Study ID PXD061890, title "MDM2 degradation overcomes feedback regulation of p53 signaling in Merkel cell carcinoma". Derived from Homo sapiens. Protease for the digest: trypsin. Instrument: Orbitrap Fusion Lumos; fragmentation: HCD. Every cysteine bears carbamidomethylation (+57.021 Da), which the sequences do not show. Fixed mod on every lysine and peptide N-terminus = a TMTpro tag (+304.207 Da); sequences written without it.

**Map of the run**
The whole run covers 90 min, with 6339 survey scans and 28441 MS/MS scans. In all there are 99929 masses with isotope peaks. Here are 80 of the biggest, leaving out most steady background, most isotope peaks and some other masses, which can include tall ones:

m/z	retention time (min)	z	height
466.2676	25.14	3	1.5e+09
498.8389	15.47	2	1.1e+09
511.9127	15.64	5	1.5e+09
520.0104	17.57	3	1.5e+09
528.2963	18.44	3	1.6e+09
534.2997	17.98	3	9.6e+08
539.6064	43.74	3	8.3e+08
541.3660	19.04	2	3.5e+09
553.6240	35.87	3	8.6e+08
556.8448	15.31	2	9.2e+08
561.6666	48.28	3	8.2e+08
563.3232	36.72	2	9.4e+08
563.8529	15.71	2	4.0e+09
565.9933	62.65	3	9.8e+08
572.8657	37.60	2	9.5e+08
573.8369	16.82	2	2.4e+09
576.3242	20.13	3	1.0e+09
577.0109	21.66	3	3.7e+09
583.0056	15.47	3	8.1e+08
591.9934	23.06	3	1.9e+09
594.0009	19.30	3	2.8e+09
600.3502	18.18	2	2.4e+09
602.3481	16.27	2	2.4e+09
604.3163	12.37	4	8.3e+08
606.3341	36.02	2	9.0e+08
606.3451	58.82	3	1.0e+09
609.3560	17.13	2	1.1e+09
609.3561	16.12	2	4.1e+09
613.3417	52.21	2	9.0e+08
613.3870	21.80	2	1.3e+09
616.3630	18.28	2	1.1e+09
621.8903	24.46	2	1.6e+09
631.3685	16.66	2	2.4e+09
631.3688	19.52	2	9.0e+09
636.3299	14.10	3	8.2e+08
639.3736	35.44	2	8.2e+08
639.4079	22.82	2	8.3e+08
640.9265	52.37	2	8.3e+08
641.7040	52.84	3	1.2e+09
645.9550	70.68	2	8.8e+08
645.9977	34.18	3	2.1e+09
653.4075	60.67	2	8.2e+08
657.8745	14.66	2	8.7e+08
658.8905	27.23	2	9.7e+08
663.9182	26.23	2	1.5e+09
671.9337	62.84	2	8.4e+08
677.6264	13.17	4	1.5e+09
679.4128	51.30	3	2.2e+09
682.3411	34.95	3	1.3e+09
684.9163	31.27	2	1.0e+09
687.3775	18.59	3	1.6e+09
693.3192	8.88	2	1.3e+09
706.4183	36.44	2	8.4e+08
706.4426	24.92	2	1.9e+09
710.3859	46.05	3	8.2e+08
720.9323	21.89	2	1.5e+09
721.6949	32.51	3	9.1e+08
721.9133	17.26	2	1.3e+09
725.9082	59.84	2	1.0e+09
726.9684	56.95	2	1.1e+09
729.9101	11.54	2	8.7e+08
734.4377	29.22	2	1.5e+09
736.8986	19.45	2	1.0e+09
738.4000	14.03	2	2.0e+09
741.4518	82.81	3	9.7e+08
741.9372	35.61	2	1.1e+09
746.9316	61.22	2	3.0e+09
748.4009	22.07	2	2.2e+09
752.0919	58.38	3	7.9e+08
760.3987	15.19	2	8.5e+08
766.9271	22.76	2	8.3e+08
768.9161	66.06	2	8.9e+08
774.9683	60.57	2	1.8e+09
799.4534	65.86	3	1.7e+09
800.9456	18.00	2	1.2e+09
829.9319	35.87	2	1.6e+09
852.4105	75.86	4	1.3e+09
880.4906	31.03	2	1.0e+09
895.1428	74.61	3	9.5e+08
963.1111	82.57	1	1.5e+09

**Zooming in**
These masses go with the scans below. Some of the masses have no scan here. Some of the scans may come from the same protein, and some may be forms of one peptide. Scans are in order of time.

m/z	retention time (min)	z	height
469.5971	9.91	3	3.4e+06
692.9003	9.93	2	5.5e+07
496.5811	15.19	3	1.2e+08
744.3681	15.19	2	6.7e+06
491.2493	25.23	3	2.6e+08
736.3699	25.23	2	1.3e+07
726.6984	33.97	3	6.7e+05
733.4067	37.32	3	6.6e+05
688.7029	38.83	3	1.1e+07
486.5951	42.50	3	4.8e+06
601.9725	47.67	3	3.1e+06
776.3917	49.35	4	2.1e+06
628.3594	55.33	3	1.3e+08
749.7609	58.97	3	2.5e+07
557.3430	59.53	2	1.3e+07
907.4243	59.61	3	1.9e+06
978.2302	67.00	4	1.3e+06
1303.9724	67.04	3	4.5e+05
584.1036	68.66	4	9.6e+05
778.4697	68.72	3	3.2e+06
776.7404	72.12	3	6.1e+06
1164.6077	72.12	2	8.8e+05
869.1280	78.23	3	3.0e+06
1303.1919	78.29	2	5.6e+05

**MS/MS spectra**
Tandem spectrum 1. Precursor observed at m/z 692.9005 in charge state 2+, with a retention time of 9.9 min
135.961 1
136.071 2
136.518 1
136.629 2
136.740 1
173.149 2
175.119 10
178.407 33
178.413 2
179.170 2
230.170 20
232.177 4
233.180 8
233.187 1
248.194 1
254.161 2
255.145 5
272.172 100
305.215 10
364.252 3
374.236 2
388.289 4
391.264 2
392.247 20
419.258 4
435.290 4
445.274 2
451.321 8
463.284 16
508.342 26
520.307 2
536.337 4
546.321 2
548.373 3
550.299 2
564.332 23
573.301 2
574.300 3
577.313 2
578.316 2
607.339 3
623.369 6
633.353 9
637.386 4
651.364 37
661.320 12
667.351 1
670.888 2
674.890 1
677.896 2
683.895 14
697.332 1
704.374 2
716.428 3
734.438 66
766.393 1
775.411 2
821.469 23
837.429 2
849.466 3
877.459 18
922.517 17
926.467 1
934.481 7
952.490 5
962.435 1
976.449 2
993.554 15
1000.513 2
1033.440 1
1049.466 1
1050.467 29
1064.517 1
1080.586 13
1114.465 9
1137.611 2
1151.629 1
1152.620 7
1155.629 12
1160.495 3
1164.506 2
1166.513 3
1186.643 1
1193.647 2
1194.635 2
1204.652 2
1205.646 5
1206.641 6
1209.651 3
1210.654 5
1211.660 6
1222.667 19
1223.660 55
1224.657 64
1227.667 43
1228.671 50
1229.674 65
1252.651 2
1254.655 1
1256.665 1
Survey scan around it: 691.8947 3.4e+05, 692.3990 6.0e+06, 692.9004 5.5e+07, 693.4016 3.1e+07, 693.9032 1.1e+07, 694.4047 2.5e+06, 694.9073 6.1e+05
Assigned peaks: y1 451.321 | y2 508.342 | y3 637.386 | y4 734.438 | y5 821.469 | y6 922.517 | y7 993.554 | b1 392.247 | b2 463.284 | b3 564.332 | b4 651.364 | b6 877.459 | b7 934.481 | y4-H2O 716.428 | b2-H2O 445.274 | b3-H2O 546.321 | b4-H2O 633.353 | a1 364.252 | a2 435.290 | a3 536.337 | a4 623.369 | a6 849.466 | precursor-H2O(2+) 683.895 | cleaved tag 305.215
Match: SATSPEGK
Estimated probability: 99%
Source protein: Elongation factor 2 (EEF2, P13639)

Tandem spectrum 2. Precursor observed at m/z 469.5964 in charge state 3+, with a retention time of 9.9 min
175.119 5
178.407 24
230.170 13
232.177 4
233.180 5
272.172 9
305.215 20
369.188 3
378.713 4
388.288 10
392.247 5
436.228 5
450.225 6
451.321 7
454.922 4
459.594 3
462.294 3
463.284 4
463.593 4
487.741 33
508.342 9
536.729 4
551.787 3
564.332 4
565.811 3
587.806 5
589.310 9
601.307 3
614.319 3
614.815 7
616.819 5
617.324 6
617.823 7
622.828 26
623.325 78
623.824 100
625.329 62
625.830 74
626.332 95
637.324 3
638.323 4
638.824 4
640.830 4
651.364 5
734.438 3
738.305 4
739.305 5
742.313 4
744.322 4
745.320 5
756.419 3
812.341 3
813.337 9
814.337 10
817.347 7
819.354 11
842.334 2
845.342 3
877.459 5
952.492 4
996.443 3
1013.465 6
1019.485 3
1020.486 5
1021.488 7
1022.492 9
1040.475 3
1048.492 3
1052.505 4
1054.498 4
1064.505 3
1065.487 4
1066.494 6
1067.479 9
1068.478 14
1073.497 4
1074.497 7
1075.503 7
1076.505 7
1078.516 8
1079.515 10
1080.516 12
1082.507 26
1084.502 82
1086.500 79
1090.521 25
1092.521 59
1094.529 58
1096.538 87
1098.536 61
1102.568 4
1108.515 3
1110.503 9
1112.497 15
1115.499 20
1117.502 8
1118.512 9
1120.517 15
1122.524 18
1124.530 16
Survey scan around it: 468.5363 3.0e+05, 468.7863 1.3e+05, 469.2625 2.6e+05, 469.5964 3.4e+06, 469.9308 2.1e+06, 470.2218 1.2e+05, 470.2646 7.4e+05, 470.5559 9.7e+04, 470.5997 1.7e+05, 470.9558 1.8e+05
Assigned peaks: y1 451.321 | y2 508.342 | y4 756.419 | y4(2+) 378.713 | b1 392.247 | b2 463.284 | b3 564.332 | b4 651.364 | precursor-H2O(3+) 463.593 | cleaved tag 305.215
Match: SATSPEGK, carrying a sodium ion in place of a proton (+21.982 Da) at an undetermined site
Estimated probability: 40%
Source protein: Elongation factor 2 (EEF2, P13639), if the peptide is right

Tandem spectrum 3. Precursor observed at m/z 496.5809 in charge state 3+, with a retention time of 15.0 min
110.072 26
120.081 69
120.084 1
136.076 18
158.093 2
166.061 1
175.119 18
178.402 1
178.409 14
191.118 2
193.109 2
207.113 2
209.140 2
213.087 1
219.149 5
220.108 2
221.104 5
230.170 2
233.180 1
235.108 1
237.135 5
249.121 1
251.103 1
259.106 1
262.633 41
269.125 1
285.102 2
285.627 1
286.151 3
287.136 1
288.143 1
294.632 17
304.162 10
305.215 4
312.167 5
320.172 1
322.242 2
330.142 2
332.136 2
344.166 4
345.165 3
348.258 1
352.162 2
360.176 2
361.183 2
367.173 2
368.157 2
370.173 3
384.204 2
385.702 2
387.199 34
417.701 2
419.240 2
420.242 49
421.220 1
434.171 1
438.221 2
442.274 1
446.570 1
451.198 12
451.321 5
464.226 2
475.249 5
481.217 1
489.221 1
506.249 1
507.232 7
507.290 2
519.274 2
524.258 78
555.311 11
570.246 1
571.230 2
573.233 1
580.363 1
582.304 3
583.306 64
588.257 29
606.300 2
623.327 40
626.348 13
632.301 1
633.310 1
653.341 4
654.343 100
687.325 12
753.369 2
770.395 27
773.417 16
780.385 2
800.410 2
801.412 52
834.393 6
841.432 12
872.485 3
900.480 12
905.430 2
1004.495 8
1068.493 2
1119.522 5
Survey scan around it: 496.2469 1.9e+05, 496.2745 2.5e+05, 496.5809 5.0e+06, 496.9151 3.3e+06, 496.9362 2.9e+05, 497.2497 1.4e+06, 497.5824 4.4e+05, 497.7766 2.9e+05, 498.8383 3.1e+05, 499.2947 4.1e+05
Assigned peaks: y1 175.119 | y2 304.162 | y3 451.198 | y4 588.257 | y4(2+) 294.632 | y5 687.325 | y5(2+) 344.166 | y6 834.393 | y6(2+) 417.701 | y7 905.430 | y8 1068.493 | b1 420.242 | b2 583.306 | b3 654.343 | b4 801.412 | b5 900.480 | b6(2+) 519.274 | y1-NH3 158.093 | y2-H2O 286.151 | y2-NH3 287.136 | y3-CH4SO 387.199 | y3-NH3 434.171 | y4-CH4SO 524.258 | y4-H2O 570.246 | y4-NH3 571.230 | y4-CH4SO(2+) 262.633 | y4-H2O(2+) 285.627 | y5-CH4SO 623.327 | y5-CH4SO(2+) 312.167 | y6-CH4SO 770.395 | y6-CH4SO(2+) 385.702 | y7-CH4SO 841.432 | y8-CH4SO 1004.495 | a2 555.311 | a3 626.348 | a4 773.417 | a5 872.485 | precursor-CH4SO(3+) 475.249 | int YA-CO 207.113 | int VH-CO 209.140 | int YA 235.108 | int VH 237.135 | int HM[Oxidation] 285.102 | int FVH 384.204 | Imm-H 110.072 | Imm-F 120.081 | Imm-Y 136.076 | cleaved tag 305.215
Match: DYAFVHM[Oxidation]ER
Estimated probability: 99%
Source protein: RNA-binding protein 4B (RBM4B, Q9BQ04) (or a close relative)

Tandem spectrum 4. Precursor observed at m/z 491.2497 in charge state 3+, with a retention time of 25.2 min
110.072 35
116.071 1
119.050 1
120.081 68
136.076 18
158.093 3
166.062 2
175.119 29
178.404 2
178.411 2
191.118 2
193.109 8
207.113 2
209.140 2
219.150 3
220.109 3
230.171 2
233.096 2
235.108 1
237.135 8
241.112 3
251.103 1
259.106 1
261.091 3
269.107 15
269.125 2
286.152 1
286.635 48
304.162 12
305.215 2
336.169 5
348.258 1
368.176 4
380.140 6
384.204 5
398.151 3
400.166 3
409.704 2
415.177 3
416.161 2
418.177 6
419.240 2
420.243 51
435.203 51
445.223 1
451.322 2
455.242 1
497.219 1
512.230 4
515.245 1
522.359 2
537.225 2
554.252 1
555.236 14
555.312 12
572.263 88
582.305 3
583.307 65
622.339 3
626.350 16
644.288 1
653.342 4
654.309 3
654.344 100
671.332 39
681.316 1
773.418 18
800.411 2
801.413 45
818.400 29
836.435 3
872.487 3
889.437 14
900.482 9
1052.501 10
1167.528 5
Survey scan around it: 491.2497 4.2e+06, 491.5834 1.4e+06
Compared with scan 3, the neutral mass is about 15.99 Da lighter. The peaks in common include that scan's b1, b2, b3, b4, b5, y1 and y2. Moved by the same mass, divided by the ion's charge: that scan's y3 to 435.203, y4 to 572.263, y4(2+) to 286.635, y5 to 671.332, y5(2+) to 336.169.
Assigned peaks: y1 175.119 | y2 304.162 | y3 435.203 | y4 572.263 | y4(2+) 286.635 | y5 671.332 | y5(2+) 336.169 | y6 818.400 | y6(2+) 409.704 | y7 889.437 | y7(2+) 445.223 | y8 1052.501 | b1 420.243 | b2 583.307 | b3 654.344 | b4 801.413 | b5 900.482 | y1-NH3 158.093 | y2-H2O 286.152 | y3-NH3 418.177 | y4-H2O 554.252 | y4-NH3 555.236 | y5-NH3 654.309 | a2 555.312 | a3 626.350 | a4 773.418 | a5 872.487 | int YA-CO 207.113 | int VH-CO 209.140 | int ME-CO 233.096 | int YA 235.108 | int VH 237.135 | int HM-CO 241.112 | int ME 261.091 | int HM 269.107 | int VHM 368.176 | int HME-H2O 380.140 | int FVH 384.204 | int HME 398.151 | int AFVH 455.242 | int VHME 497.219 | int FVHM 515.245 | Imm-H 110.072 | Imm-F 120.081 | Imm-Y 136.076 | cleaved tag 305.215
Match: DYAFVHMER
Estimated probability: 99%
Source protein: RNA-binding protein 4B (RBM4B, Q9BQ04) (or a close relative)

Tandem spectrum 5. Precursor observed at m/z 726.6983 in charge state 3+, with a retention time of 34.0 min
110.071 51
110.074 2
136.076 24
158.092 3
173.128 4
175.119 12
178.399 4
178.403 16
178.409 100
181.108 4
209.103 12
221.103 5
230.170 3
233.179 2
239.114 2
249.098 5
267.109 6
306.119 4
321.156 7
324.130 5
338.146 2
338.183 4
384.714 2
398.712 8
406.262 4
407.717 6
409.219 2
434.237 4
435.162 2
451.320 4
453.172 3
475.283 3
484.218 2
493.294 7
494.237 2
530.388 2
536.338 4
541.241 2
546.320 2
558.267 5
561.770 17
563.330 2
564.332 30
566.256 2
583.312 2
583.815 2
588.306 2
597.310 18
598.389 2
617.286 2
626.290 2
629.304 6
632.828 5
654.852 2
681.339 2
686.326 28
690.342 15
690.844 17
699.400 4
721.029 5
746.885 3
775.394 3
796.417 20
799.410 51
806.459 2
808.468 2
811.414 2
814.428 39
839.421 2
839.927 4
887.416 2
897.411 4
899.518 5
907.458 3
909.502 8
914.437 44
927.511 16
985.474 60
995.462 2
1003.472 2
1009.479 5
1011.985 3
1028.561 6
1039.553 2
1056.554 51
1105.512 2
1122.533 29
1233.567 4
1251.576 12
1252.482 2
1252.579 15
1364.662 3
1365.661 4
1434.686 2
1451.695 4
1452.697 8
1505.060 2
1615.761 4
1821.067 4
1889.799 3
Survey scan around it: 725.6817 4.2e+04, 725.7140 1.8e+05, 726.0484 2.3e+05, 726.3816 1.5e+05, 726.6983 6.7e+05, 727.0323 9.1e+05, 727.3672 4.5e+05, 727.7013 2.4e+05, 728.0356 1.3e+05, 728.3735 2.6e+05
Assigned peaks: y1 175.119 | y2 338.183 | y4 558.267 | y5 629.304 | y6 686.326 | y7 799.410 | y8 914.437 | y9 985.474 | y10 1122.533 | y10(2+) 561.770 | y11 1251.576 | y11(2+) 626.290 | y12 1364.662 | y13 1451.695 | b1 406.262 | b2 493.294 | b3 564.332 | b5 814.428 | b6 927.511 | b7 1056.554 | b8(2+) 597.310 | b9(2+) 632.828 | b10(2+) 690.342 | b11(2+) 746.885 | b12(2+) 775.394 | b14(2+) 839.421 | y1-NH3 158.092 | y2-NH3 321.156 | y3-NH3 484.218 | y4-NH3 541.241 | y8-NH3 897.411 | y10-NH3 1105.512 | y11-H2O 1233.567 | y11-H2O(2+) 617.286 | b2-H2O 475.283 | b3-H2O 546.320 | b5-H2O 796.417 | b6-H2O 909.502 | b8-H2O(2+) 588.306 | b10-H2O(2+) 681.339 | a3 536.338 | a6 899.518 | a7 1028.561 | precursor-NH3(3+) 721.029 | int HA-CO 181.108 | int HA 209.103 | int EH-CO 239.114 | int EH-H2O 249.098 | int EH 267.109 | int HAD 324.130 | int EHA 338.146 | int EHAD 453.172 | Imm-H 110.071 | Imm-Y 136.076 | b10(2+) isotope 690.844 | y11 isotope 1252.579 | y12 isotope 1365.661
Match: TSAYSLEHADLGAGYYR
Estimated probability: 99%
Source protein: Signal-induced proliferation-associated protein 1 (SIPA1, Q96FS4)

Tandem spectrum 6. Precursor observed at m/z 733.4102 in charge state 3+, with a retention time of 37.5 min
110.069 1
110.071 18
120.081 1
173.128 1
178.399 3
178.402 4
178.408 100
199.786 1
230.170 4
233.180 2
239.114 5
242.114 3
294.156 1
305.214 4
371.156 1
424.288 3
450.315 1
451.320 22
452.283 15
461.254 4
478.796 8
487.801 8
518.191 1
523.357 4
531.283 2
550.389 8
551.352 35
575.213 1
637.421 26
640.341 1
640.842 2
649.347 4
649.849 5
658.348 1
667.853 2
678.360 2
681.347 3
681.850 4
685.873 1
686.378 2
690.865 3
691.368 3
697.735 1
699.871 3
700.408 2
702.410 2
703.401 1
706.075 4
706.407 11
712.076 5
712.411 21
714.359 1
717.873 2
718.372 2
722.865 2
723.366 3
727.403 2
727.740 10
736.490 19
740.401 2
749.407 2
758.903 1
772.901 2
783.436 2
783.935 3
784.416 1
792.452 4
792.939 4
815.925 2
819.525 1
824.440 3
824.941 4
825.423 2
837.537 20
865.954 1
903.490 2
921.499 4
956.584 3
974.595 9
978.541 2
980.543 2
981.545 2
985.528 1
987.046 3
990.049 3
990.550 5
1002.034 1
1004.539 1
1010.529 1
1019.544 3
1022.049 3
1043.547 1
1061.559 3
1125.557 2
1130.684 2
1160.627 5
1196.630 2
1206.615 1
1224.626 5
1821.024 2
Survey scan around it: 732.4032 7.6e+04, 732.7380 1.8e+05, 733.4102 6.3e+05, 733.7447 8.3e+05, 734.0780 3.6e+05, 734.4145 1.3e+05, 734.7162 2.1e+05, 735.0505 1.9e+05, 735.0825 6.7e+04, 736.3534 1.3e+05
Assigned peaks: -
Match: unidentified

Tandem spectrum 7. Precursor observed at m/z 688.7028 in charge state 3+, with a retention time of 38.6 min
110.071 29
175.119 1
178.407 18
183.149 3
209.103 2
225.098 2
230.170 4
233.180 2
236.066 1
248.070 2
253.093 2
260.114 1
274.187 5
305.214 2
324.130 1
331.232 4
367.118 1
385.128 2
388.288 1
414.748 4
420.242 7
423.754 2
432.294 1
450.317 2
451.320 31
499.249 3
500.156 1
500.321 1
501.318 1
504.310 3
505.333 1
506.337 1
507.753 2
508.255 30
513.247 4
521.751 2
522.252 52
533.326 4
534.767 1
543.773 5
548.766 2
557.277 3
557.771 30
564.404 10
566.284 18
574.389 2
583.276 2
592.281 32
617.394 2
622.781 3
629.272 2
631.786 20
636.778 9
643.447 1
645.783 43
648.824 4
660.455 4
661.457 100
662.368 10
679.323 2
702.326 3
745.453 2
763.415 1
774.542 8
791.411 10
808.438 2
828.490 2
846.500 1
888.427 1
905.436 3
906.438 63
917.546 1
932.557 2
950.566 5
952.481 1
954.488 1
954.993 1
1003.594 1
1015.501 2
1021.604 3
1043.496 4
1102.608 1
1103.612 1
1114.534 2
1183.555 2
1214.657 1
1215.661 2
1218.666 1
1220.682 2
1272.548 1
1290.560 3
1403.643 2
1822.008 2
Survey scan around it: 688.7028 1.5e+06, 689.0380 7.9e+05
Assigned peaks: -
Match: unknown

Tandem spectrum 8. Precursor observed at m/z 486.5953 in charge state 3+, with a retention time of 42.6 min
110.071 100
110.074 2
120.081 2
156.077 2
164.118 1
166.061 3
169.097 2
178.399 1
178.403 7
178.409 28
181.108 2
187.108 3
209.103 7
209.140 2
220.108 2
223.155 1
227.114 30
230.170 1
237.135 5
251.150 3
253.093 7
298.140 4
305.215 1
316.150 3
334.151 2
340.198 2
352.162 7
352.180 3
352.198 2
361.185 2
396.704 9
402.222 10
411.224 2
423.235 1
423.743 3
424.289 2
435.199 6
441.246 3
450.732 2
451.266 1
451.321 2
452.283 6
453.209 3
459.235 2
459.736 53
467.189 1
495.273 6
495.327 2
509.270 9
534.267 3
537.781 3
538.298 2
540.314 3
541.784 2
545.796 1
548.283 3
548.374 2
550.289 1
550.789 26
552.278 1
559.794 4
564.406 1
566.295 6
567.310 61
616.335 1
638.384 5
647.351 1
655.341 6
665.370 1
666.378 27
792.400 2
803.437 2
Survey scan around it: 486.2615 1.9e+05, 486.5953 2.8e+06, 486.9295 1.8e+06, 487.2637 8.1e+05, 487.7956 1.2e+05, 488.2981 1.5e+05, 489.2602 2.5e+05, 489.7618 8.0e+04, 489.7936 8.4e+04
Assigned peaks: y2 227.114 | y3 340.198 | y4 441.246 | y5 540.314 | y6 655.341 | y7 792.400 | y7(2+) 396.704 | b1 452.283 | b2 567.310 | b3 666.378 | b4 803.437 | b4(2+) 402.222 | b5(2+) 459.736 | b6(2+) 509.270 | b7(2+) 559.794 | b8(2+) 616.335 | y2-H2O 209.103 | y4-H2O 423.235 | b5-H2O(2+) 450.732 | b7-H2O(2+) 550.789 | a1 424.289 | a3 638.384 | int VH-CO 209.140 | int LH-CO 223.155 | int VH 237.135 | int LH 251.150 | int HD 253.093 | int DVT-H2O 298.140 | int DVT 316.150 | int DVH 352.162 | int TLH 352.198 | int VTLH 451.266 | int HDVT 453.209 | int DVHD 467.189 | Imm-H 110.071 | Imm-F 120.081 | cleaved tag 305.215
Match: FDVHDVTLHA
Estimated probability: 99%
Source protein: Elongation factor 2 (EEF2, P13639)

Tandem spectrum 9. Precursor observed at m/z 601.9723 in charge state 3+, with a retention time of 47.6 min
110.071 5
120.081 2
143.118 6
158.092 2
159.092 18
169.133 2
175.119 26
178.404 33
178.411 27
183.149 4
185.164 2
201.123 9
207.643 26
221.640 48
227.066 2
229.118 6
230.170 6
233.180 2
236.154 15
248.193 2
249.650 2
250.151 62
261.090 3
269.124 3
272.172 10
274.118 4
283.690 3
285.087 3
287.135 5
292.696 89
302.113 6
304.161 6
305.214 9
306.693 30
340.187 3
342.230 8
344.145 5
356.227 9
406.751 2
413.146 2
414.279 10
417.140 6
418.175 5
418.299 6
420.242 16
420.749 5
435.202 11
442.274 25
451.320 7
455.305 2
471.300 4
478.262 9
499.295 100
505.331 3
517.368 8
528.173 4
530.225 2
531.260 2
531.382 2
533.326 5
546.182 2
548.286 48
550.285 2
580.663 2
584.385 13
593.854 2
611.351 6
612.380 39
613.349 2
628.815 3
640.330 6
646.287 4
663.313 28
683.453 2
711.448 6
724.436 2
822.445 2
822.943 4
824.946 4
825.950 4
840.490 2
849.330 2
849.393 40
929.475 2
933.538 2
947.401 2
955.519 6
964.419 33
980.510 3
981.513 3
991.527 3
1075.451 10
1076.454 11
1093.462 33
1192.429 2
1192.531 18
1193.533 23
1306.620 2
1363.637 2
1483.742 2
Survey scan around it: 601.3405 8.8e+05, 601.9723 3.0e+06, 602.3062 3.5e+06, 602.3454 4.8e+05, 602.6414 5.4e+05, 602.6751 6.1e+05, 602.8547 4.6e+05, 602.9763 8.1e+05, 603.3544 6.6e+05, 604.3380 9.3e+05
Assigned peaks: y1 175.119 | y2 304.161 | y3 435.202 | y4 548.286 | y5 663.313 | y6 849.393 | y7 964.419 | y8 1093.462 | y9 1192.531 | b1 442.274 | b1(2+) 221.640 | b2 499.295 | b2(2+) 250.151 | b3 612.380 | b3(2+) 306.693 | b4 711.448 | b4(2+) 356.227 | b5 840.490 | b5(2+) 420.749 | b6 955.519 | b6(2+) 478.262 | b8(2+) 628.815 | y1-NH3 158.092 | y2-NH3 287.135 | y3-NH3 418.175 | y4-NH3 531.260 | y5-NH3 646.287 | y7-NH3 947.401 | y8-H2O 1075.451 | a1 414.279 | a2 471.300 | a3 584.385 | a4 683.453 | int VE-CO 201.123 | int VE 229.118 | int ME 261.090 | int DW-CO 274.118 | int DW 302.113 | int VED 344.145 | int DWD 417.140 | int VEDW 530.225 | int EDWD 546.182 | Imm-H 110.071 | Imm-W 159.092 | cleaved tag 305.214 | y8-H2O isotope 1076.454 | y9 isotope 1193.533
Match: HGIVEDWDLMER
Estimated probability: 99%
Source protein: Actin-related protein 3 (ACTR3, P61158)

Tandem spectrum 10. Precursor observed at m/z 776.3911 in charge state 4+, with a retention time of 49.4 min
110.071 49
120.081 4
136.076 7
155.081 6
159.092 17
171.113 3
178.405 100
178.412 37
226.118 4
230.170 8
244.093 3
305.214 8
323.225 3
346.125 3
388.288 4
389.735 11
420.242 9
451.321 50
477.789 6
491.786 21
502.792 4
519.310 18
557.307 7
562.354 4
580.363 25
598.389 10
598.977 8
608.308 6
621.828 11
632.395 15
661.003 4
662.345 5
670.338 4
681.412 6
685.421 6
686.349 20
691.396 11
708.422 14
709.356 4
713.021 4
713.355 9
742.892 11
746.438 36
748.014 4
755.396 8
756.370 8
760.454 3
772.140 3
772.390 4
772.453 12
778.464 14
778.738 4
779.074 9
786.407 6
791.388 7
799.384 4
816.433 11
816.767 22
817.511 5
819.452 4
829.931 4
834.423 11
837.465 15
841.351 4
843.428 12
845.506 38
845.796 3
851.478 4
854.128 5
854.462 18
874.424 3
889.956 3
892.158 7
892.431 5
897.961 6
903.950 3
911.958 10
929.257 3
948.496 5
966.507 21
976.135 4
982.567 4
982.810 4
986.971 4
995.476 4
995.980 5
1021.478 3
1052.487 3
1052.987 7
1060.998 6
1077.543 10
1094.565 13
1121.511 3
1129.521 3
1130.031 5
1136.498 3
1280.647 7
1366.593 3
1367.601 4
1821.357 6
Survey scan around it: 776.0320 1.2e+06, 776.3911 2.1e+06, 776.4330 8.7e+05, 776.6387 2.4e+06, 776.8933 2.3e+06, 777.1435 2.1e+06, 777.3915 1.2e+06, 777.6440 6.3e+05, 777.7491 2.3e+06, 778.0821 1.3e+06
Assigned peaks: y1 451.321 | y2 580.363 | y3 708.422 | y4 837.465 | y5 966.507 | y6 1094.565 | y7 1280.647 | y8(2+) 709.356 | y13(2+) 995.476 | y14(2+) 1060.998 | y15(2+) 1129.521 | b1 420.242 | b2 519.310 | b3 632.395 | b4 746.438 | b5 845.506 | b6 982.567 | b6(2+) 491.786 | b7(2+) 557.307 | b8(2+) 621.828 | b9(2+) 686.349 | b10(2+) 742.892 | b11(2+) 786.407 | b12(2+) 843.428 | b13(2+) 911.958 | b13(3+) 608.308 | b14(3+) 670.338 | b15(3+) 713.021 | y2-H2O 562.354 | y3-NH3 691.396 | y4-H2O 819.452 | y5-H2O 948.496 | y6-NH3 1077.543 | y13-NH3(2+) 986.971 | y14-NH3(2+) 1052.487 | b12-H2O(2+) 834.423 | a5 817.511 | precursor-NH3(4+) 772.140 | Imm-H 110.071 | Imm-W 159.092 | cleaved tag 305.214 | b15(3+) isotope 713.355 | precursor-NH3(4+) isotope 772.390 | y13(2+) isotope 995.980 | y14-NH3(2+) isotope 1052.987 | y15(2+) isotope 1130.031
Match: DVINVHMEELSNHWQEEQEK
Estimated probability: 99%
Source protein: U11/U12 small nuclear ribonucleoprotein 48 kDa protein (SNRNP48, Q6IEG0)

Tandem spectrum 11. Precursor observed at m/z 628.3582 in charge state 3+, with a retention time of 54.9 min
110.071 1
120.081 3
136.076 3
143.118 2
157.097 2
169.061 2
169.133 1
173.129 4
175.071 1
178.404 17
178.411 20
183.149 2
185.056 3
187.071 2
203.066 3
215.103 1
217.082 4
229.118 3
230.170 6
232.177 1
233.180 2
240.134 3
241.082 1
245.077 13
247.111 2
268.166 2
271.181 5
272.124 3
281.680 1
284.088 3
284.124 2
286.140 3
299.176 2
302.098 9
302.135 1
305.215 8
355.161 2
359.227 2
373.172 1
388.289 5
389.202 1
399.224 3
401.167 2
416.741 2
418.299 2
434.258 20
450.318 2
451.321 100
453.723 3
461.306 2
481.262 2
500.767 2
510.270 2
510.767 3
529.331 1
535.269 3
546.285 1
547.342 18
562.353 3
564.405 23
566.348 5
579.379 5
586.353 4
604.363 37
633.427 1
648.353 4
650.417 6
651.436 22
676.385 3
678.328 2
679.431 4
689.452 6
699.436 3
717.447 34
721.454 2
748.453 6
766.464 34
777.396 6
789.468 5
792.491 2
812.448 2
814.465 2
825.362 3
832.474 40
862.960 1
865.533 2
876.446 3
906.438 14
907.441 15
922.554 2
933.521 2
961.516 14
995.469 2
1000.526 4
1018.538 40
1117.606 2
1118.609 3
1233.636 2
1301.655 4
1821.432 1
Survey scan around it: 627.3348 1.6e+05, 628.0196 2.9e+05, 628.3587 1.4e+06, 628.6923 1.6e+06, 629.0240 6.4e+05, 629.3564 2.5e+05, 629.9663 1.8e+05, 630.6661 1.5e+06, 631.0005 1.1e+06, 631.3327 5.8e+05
Assigned peaks: y1 451.321 | y2 564.405 | y3 651.436 | y4 766.464 | y5 865.533 | y6 922.554 | b1 434.258 | b2 547.342 | b3 604.363 | b4 717.447 | b5 832.474 | b6 961.516 | b7 1018.538 | b8 1117.606 | y3-H2O 633.427 | y4-H2O 748.453 | b2-H2O 529.331 | b3-H2O 586.353 | b4-H2O 699.436 | b5-H2O 814.465 | b7-H2O 1000.526 | b10-H2O 1301.655 | a4 689.452 | a6 933.521 | int GV 157.097 | int EG-H2O 169.061 | int DS-CO 175.071 | int DS-H2O 185.056 | int EG 187.071 | int DS 203.066 | int VD 215.103 | int DE-CO 217.082 | int LD 229.118 | int DE 245.077 | int GVD 272.124 | int DEG-H2O 284.088 | int VDS-H2O 284.124 | int GLD 286.140 | int DEG 302.098 | int VDS 302.135 | int LGLD 399.224 | int DEGV 401.167 | cleaved tag 305.215 | b8 isotope 1118.609
Match: ELGLDEGVDSLK
Estimated probability: 99%
Source protein: DnaJ homolog subfamily C member 9 (DNAJC9, Q8WXX5)

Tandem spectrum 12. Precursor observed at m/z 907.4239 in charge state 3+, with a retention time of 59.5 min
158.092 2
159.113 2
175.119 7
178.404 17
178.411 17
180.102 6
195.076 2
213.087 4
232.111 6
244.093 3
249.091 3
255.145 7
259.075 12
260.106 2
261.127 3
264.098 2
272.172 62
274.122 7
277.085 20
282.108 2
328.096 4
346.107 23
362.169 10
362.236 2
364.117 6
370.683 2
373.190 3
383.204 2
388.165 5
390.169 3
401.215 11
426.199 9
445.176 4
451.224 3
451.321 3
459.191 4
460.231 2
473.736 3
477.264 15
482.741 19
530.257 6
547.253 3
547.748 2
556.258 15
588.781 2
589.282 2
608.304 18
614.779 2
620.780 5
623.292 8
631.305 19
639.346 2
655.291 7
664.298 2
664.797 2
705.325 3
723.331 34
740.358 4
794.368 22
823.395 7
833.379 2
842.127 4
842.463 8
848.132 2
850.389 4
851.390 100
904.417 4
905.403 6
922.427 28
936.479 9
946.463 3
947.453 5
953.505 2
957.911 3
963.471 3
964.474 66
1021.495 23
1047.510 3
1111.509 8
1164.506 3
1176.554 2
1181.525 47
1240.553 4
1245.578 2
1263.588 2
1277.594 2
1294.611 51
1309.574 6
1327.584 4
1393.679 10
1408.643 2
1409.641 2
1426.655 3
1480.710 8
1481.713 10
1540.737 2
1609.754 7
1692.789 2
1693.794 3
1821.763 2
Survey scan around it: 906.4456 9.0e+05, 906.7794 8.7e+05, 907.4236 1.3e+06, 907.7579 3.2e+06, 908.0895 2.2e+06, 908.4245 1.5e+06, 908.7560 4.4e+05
Assigned peaks: y1 175.119 | y2 272.172 | y3 401.215 | y4 530.257 | y5 631.305 | y6 794.368 | y7 922.427 | y8 1021.495 | y9 1181.525 | y10 1294.611 | y11 1393.679 | y12 1480.710 | y13 1609.754 | b1 362.236 | b2 477.264 | b3 608.304 | b4 723.331 | b5 851.390 | b6 964.474 | b7 1111.509 | b8 1240.553 | b9 1327.584 | b10 1426.655 | y1-NH3 158.092 | y2-NH3 255.145 | y3-H2O 383.204 | y7-H2O 904.417 | y7-NH3 905.403 | y9-NH3 1164.506 | y10-NH3 1277.594 | y14-CH4SO 1692.789 | b4-H2O 705.325 | b5-H2O 833.379 | b6-H2O 946.463 | b6-NH3 947.453 | b7-CH4SO 1047.510 | b8-CH4SO 1176.554 | b9-CH4SO 1263.588 | b9-H2O 1309.574 | b10-H2O 1408.643 | a5 823.395 | a6 936.479 | int CV-CO 232.111 | int DQ 244.093 | int M[Oxidation]E-CO 249.091 | int M[Oxidation]E-H2O 259.075 | int CV 260.106 | int IM[Oxidation] 261.127 | int LC 274.122 | int M[Oxidation]E 277.085 | int M[Oxidation]ES-H2O 346.107 | int M[Oxidation]ES 364.117 | int VLC 373.190 | int CVQ 388.165 | int IM[Oxidation]E 390.169 | b10-H2O isotope 1409.641 | y12 isotope 1481.713 | y14-CH4SO isotope 1693.794
Match: GDMDQIM[Oxidation]ESVLCVQYTEEPR
Estimated probability: 99%
Source protein: DnaJ homolog subfamily C member 9 (DNAJC9, Q8WXX5)

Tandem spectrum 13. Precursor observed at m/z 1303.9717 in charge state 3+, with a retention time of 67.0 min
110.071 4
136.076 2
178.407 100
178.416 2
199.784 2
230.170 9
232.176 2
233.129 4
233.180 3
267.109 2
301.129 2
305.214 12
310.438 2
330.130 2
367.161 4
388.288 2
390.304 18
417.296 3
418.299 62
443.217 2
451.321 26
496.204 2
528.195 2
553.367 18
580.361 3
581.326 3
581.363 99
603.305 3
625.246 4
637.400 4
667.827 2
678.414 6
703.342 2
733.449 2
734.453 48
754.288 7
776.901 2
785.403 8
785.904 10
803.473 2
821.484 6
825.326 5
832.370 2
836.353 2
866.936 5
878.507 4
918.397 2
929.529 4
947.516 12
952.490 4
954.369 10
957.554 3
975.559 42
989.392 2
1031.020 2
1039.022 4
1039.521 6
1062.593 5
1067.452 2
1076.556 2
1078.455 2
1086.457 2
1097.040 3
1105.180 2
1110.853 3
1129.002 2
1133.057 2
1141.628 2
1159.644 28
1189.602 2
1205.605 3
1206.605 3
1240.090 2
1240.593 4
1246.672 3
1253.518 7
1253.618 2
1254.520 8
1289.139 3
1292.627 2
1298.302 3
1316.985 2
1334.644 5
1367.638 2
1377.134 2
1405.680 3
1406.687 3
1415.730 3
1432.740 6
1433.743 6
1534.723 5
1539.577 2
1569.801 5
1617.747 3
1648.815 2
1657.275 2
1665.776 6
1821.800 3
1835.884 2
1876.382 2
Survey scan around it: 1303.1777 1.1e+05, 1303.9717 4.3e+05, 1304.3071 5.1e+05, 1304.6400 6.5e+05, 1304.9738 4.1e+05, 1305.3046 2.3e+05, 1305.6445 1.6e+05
Assigned peaks: y1 451.321 | y2 637.400 | y3 734.453 | y4 821.484 | y5 878.507 | y6 975.559 | y7 1062.593 | y8 1159.644 | y9 1246.672 | y11 1432.740 | y12 1569.801 | y12(2+) 785.403 | y13(2+) 866.936 | y17(2+) 1039.022 | b1 418.299 | b2 581.363 | b3 678.414 | b6 947.516 | b7 1076.556 | b8 1205.605 | b9 1334.644 | b10 1405.680 | b11 1534.723 | y4-H2O 803.473 | y6-H2O 957.554 | y8-H2O 1141.628 | a1 390.304 | a2 553.367 | precursor-NH3(3+) 1298.302 | int HE 267.109 | int YH 301.129 | int EEA 330.130 | int PPGD 367.161 | int EAEL 443.217 | int PPGDE 496.204 | int PGDEE 528.195 | int PPGDEE 625.246 | Imm-H 110.071 | Imm-Y 136.076 | cleaved tag 305.214 | y12(2+) isotope 785.904 | y17(2+) isotope 1039.521 | b8 isotope 1206.605 | b10 isotope 1406.687 | y11 isotope 1433.743
Match: LYPPGDEEEAELADSSGLYHEGSPSPGSPWK
Estimated probability: 99%
Source protein: NFATC2-interacting protein (NFATC2IP, Q8NCF5)

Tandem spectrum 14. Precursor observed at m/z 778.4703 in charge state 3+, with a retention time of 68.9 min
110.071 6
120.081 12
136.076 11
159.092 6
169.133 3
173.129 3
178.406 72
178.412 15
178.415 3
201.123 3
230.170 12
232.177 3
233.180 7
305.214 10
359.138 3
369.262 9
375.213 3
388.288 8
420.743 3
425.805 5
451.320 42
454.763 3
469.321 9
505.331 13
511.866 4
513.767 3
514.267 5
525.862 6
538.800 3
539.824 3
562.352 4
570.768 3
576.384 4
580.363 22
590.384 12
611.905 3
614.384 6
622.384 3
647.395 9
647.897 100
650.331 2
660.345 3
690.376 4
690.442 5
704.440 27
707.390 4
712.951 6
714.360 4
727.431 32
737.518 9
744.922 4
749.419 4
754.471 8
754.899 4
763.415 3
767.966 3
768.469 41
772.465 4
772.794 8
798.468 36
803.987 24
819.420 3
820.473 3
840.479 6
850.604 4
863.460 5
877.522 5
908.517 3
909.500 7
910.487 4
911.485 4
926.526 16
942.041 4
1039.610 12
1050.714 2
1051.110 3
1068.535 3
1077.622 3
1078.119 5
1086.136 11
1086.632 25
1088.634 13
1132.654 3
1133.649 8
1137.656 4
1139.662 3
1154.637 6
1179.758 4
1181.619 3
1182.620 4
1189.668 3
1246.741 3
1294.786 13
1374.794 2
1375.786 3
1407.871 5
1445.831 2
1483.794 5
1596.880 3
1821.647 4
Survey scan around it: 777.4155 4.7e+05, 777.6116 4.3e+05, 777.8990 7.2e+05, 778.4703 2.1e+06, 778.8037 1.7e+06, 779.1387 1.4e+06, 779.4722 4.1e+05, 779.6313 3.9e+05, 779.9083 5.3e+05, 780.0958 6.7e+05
Assigned peaks: y1 451.320 | y2 580.363 | y3 727.431 | y4 798.468 | y5 926.526 | y6 1039.610 | y7 1154.637 | y10 1483.794 | y11 1596.880 | b1 737.518 | b1(2+) 369.262 | b2 850.604 | b2(2+) 425.805 | b3(2+) 469.321 | b4 1050.714 | b4(2+) 525.862 | b5 1179.758 | b5(2+) 590.384 | b6 1294.786 | b6(2+) 647.897 | b7 1407.871 | b7(2+) 704.440 | b8(2+) 768.469 | b9(2+) 803.987 | b10(2+) 877.522 | b11(2+) 942.041 | y2-H2O 562.352 | y5-H2O 908.517 | y5-NH3 909.500 | y5-H2O(2+) 454.763 | y9-NH3(2+) 690.376 | precursor-H2O(3+) 772.465 | precursor-NH3(3+) 772.794 | int IS-CO 173.129 | int IS 201.123 | Imm-F 120.081 | cleaved tag 305.214
Match: KISLEDIQAFEK
Estimated probability: 99%
Source protein: DnaJ homolog subfamily C member 9 (DNAJC9, Q8WXX5)

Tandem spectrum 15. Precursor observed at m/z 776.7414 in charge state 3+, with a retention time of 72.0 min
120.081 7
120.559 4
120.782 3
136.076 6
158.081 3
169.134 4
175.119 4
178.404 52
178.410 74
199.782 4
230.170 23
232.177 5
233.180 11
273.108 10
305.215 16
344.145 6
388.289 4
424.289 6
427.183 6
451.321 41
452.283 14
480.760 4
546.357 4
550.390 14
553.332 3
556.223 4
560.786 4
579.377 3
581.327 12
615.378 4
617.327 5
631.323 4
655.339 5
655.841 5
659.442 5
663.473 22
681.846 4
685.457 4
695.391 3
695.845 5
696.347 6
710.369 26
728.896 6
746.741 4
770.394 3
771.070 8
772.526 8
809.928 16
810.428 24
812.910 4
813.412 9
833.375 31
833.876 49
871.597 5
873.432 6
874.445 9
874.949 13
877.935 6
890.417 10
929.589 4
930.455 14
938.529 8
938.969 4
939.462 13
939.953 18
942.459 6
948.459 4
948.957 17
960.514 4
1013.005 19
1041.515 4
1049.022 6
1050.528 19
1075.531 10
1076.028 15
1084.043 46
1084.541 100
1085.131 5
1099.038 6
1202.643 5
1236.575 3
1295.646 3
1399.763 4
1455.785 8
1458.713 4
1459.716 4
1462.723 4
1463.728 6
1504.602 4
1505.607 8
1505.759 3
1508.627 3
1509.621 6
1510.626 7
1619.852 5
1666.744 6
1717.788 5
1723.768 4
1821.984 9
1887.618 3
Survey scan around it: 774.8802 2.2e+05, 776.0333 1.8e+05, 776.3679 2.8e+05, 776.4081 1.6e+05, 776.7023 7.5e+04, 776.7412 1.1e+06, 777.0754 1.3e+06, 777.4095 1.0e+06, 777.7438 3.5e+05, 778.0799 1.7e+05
Assigned peaks: y1 451.321 | y2 550.390 | y3 663.473 | y5 938.529 | y7 1202.643 | y10 1455.785 | y11(2+) 809.928 | y12(2+) 874.445 | y13(2+) 938.969 | b1 452.283 | b2 581.327 | b3 710.369 | b4 873.432 | b5 930.455 | a1 424.289 | a2 553.332 | precursor-NH3(3+) 771.070 | Imm-F 120.081 | Imm-Y 136.076 | cleaved tag 305.215 | y11(2+) isotope 810.428 | y12(2+) isotope 874.949
Match: FEEYGPVIECDIVK plus a sodium ion in place of a proton (+21.982 Da), site not determined
Estimated probability: 90%
Source protein: RNA-binding protein 4B (RBM4B, Q9BQ04) (or a close relative)

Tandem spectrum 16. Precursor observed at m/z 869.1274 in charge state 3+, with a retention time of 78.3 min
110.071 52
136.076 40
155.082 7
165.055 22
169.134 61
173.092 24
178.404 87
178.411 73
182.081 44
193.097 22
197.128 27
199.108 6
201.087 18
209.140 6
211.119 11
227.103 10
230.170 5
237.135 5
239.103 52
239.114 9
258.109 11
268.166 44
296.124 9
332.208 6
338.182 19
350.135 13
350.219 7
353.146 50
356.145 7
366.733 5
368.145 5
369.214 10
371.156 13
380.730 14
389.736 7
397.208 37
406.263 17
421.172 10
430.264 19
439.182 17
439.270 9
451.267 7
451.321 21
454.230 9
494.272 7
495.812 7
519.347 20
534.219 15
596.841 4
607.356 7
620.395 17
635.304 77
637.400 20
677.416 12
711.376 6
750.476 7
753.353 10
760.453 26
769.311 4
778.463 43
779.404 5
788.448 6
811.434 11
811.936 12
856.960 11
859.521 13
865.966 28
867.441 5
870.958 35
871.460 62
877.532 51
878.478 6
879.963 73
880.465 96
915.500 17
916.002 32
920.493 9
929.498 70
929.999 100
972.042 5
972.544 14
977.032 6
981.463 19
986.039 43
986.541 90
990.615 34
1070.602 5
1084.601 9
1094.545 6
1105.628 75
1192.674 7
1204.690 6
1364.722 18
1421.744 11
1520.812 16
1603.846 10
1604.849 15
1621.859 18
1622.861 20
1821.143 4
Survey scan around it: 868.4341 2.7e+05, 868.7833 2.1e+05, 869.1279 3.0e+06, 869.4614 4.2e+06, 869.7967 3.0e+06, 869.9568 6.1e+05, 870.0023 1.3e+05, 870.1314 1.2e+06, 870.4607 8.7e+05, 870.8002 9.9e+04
Assigned peaks: y1 182.081 | y2 239.103 | y3 368.145 | y4 439.182 | y6 635.304 | b1 406.263 | b2 519.347 | b3 620.395 | b4 677.416 | b5 778.463 | b6 877.532 | b7 990.615 | b9 1192.674 | b11 1364.722 | b12 1421.744 | b13 1520.812 | b14 1621.859 | b15(2+) 879.963 | b16(2+) 929.498 | b17(2+) 986.039 | y3-H2O 350.135 | y4-H2O 421.172 | b5-H2O 760.453 | b6-H2O 859.521 | b14-H2O 1603.846 | b15-H2O(2+) 870.958 | b16-H2O(2+) 920.493 | b17-H2O(2+) 977.032 | int PV-CO 169.134 | int AE-CO 173.092 | int PV 197.128 | int AE 201.087 | int HV-CO 209.140 | int TH-CO 211.119 | int HV 237.135 | int TH 239.114 | int AEG 258.109 | int PVA 268.166 | int VTH 338.182 | int HVI 350.219 | int PVAE 397.208 | int THVI 451.267 | int PVAEG 454.230 | Imm-H 110.071 | Imm-Y 136.076 | b15-H2O(2+) isotope 871.460 | b15(2+) isotope 880.465 | b16(2+) isotope 929.999 | b17(2+) isotope 986.541 | b14-H2O isotope 1604.849 | b14 isotope 1622.861
Match: TLTGTVIDSGDGVTHVIPVAEGY
Estimated probability: 99%
Source protein: Actin-related protein 3 (ACTR3, P61158)

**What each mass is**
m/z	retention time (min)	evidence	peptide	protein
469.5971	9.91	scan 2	SATSPEGK + a sodium ion in place of a proton (+21.982 Da) (site open) (only a guess)	EEF2, if the peptide is right
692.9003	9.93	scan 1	SATSPEGK	EEF2
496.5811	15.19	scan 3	DYAFVHM[Oxidation]ER	RBM4B (or a close relative)
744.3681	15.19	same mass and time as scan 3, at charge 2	DYAFVHM[Oxidation]ER	RBM4B (or a close relative)
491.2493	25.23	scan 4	DYAFVHMER	RBM4B (or a close relative)
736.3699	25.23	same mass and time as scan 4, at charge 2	DYAFVHMER	RBM4B (or a close relative)
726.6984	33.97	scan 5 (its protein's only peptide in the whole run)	TSAYSLEHADLGAGYYR	SIPA1 (rests on one peptide)
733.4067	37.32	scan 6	no label	-
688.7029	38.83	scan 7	no label	-
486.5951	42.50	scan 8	FDVHDVTLHA	EEF2
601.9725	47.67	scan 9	HGIVEDWDLMER	ACTR3
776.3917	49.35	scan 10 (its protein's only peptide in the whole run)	DVINVHMEELSNHWQEEQEK	SNRNP48 (rests on one peptide)
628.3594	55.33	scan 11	ELGLDEGVDSLK	DNAJC9
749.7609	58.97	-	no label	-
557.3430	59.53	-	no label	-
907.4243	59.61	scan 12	GDMDQIM[Oxidation]ESVLCVQYTEEPR	DNAJC9
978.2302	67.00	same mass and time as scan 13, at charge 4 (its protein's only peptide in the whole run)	LYPPGDEEEAELADSSGLYHEGSPSPGSPWK	NFATC2IP (rests on one peptide)
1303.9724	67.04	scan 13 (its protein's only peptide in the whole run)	LYPPGDEEEAELADSSGLYHEGSPSPGSPWK	NFATC2IP (rests on one peptide)
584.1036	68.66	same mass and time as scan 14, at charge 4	KISLEDIQAFEK	DNAJC9
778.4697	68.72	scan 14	KISLEDIQAFEK	DNAJC9
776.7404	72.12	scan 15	FEEYGPVIECDIVK with a sodium ion in place of a proton (+21.982 Da); the site is not settled	RBM4B (or a close relative)
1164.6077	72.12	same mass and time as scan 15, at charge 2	FEEYGPVIECDIVK and a sodium ion in place of a proton (+21.982 Da), position not fixed by the fragments	RBM4B (or a close relative)
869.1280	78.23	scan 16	TLTGTVIDSGDGVTHVIPVAEGY	ACTR3
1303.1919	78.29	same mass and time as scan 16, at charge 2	TLTGTVIDSGDGVTHVIPVAEGY	ACTR3

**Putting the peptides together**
- Scans 1 and 8: 2 peptides of Elongation factor 2 (EEF2, P13639). These scans cover residues 276-283 and 702-711 of its 858 residues. Scan 2 may belong here too.
- Scans 3, 4 and 15: 2 peptides of RNA-binding protein 4B (RBM4B, Q9BQ04). These scans cover residues 98-120 of its 359 residues. Each could also come from a close relative.
- Scans 9 and 16: 2 peptides of Actin-related protein 3 (ACTR3, P61158). These scans cover residues 80-91 and 162-184 of its 418 residues.
- Scans 11, 12 and 14: 3 peptides of DnaJ homolog subfamily C member 9 (DNAJC9, Q8WXX5). These scans cover residues 107-118, 139-158 and 206-217 of its 260 residues.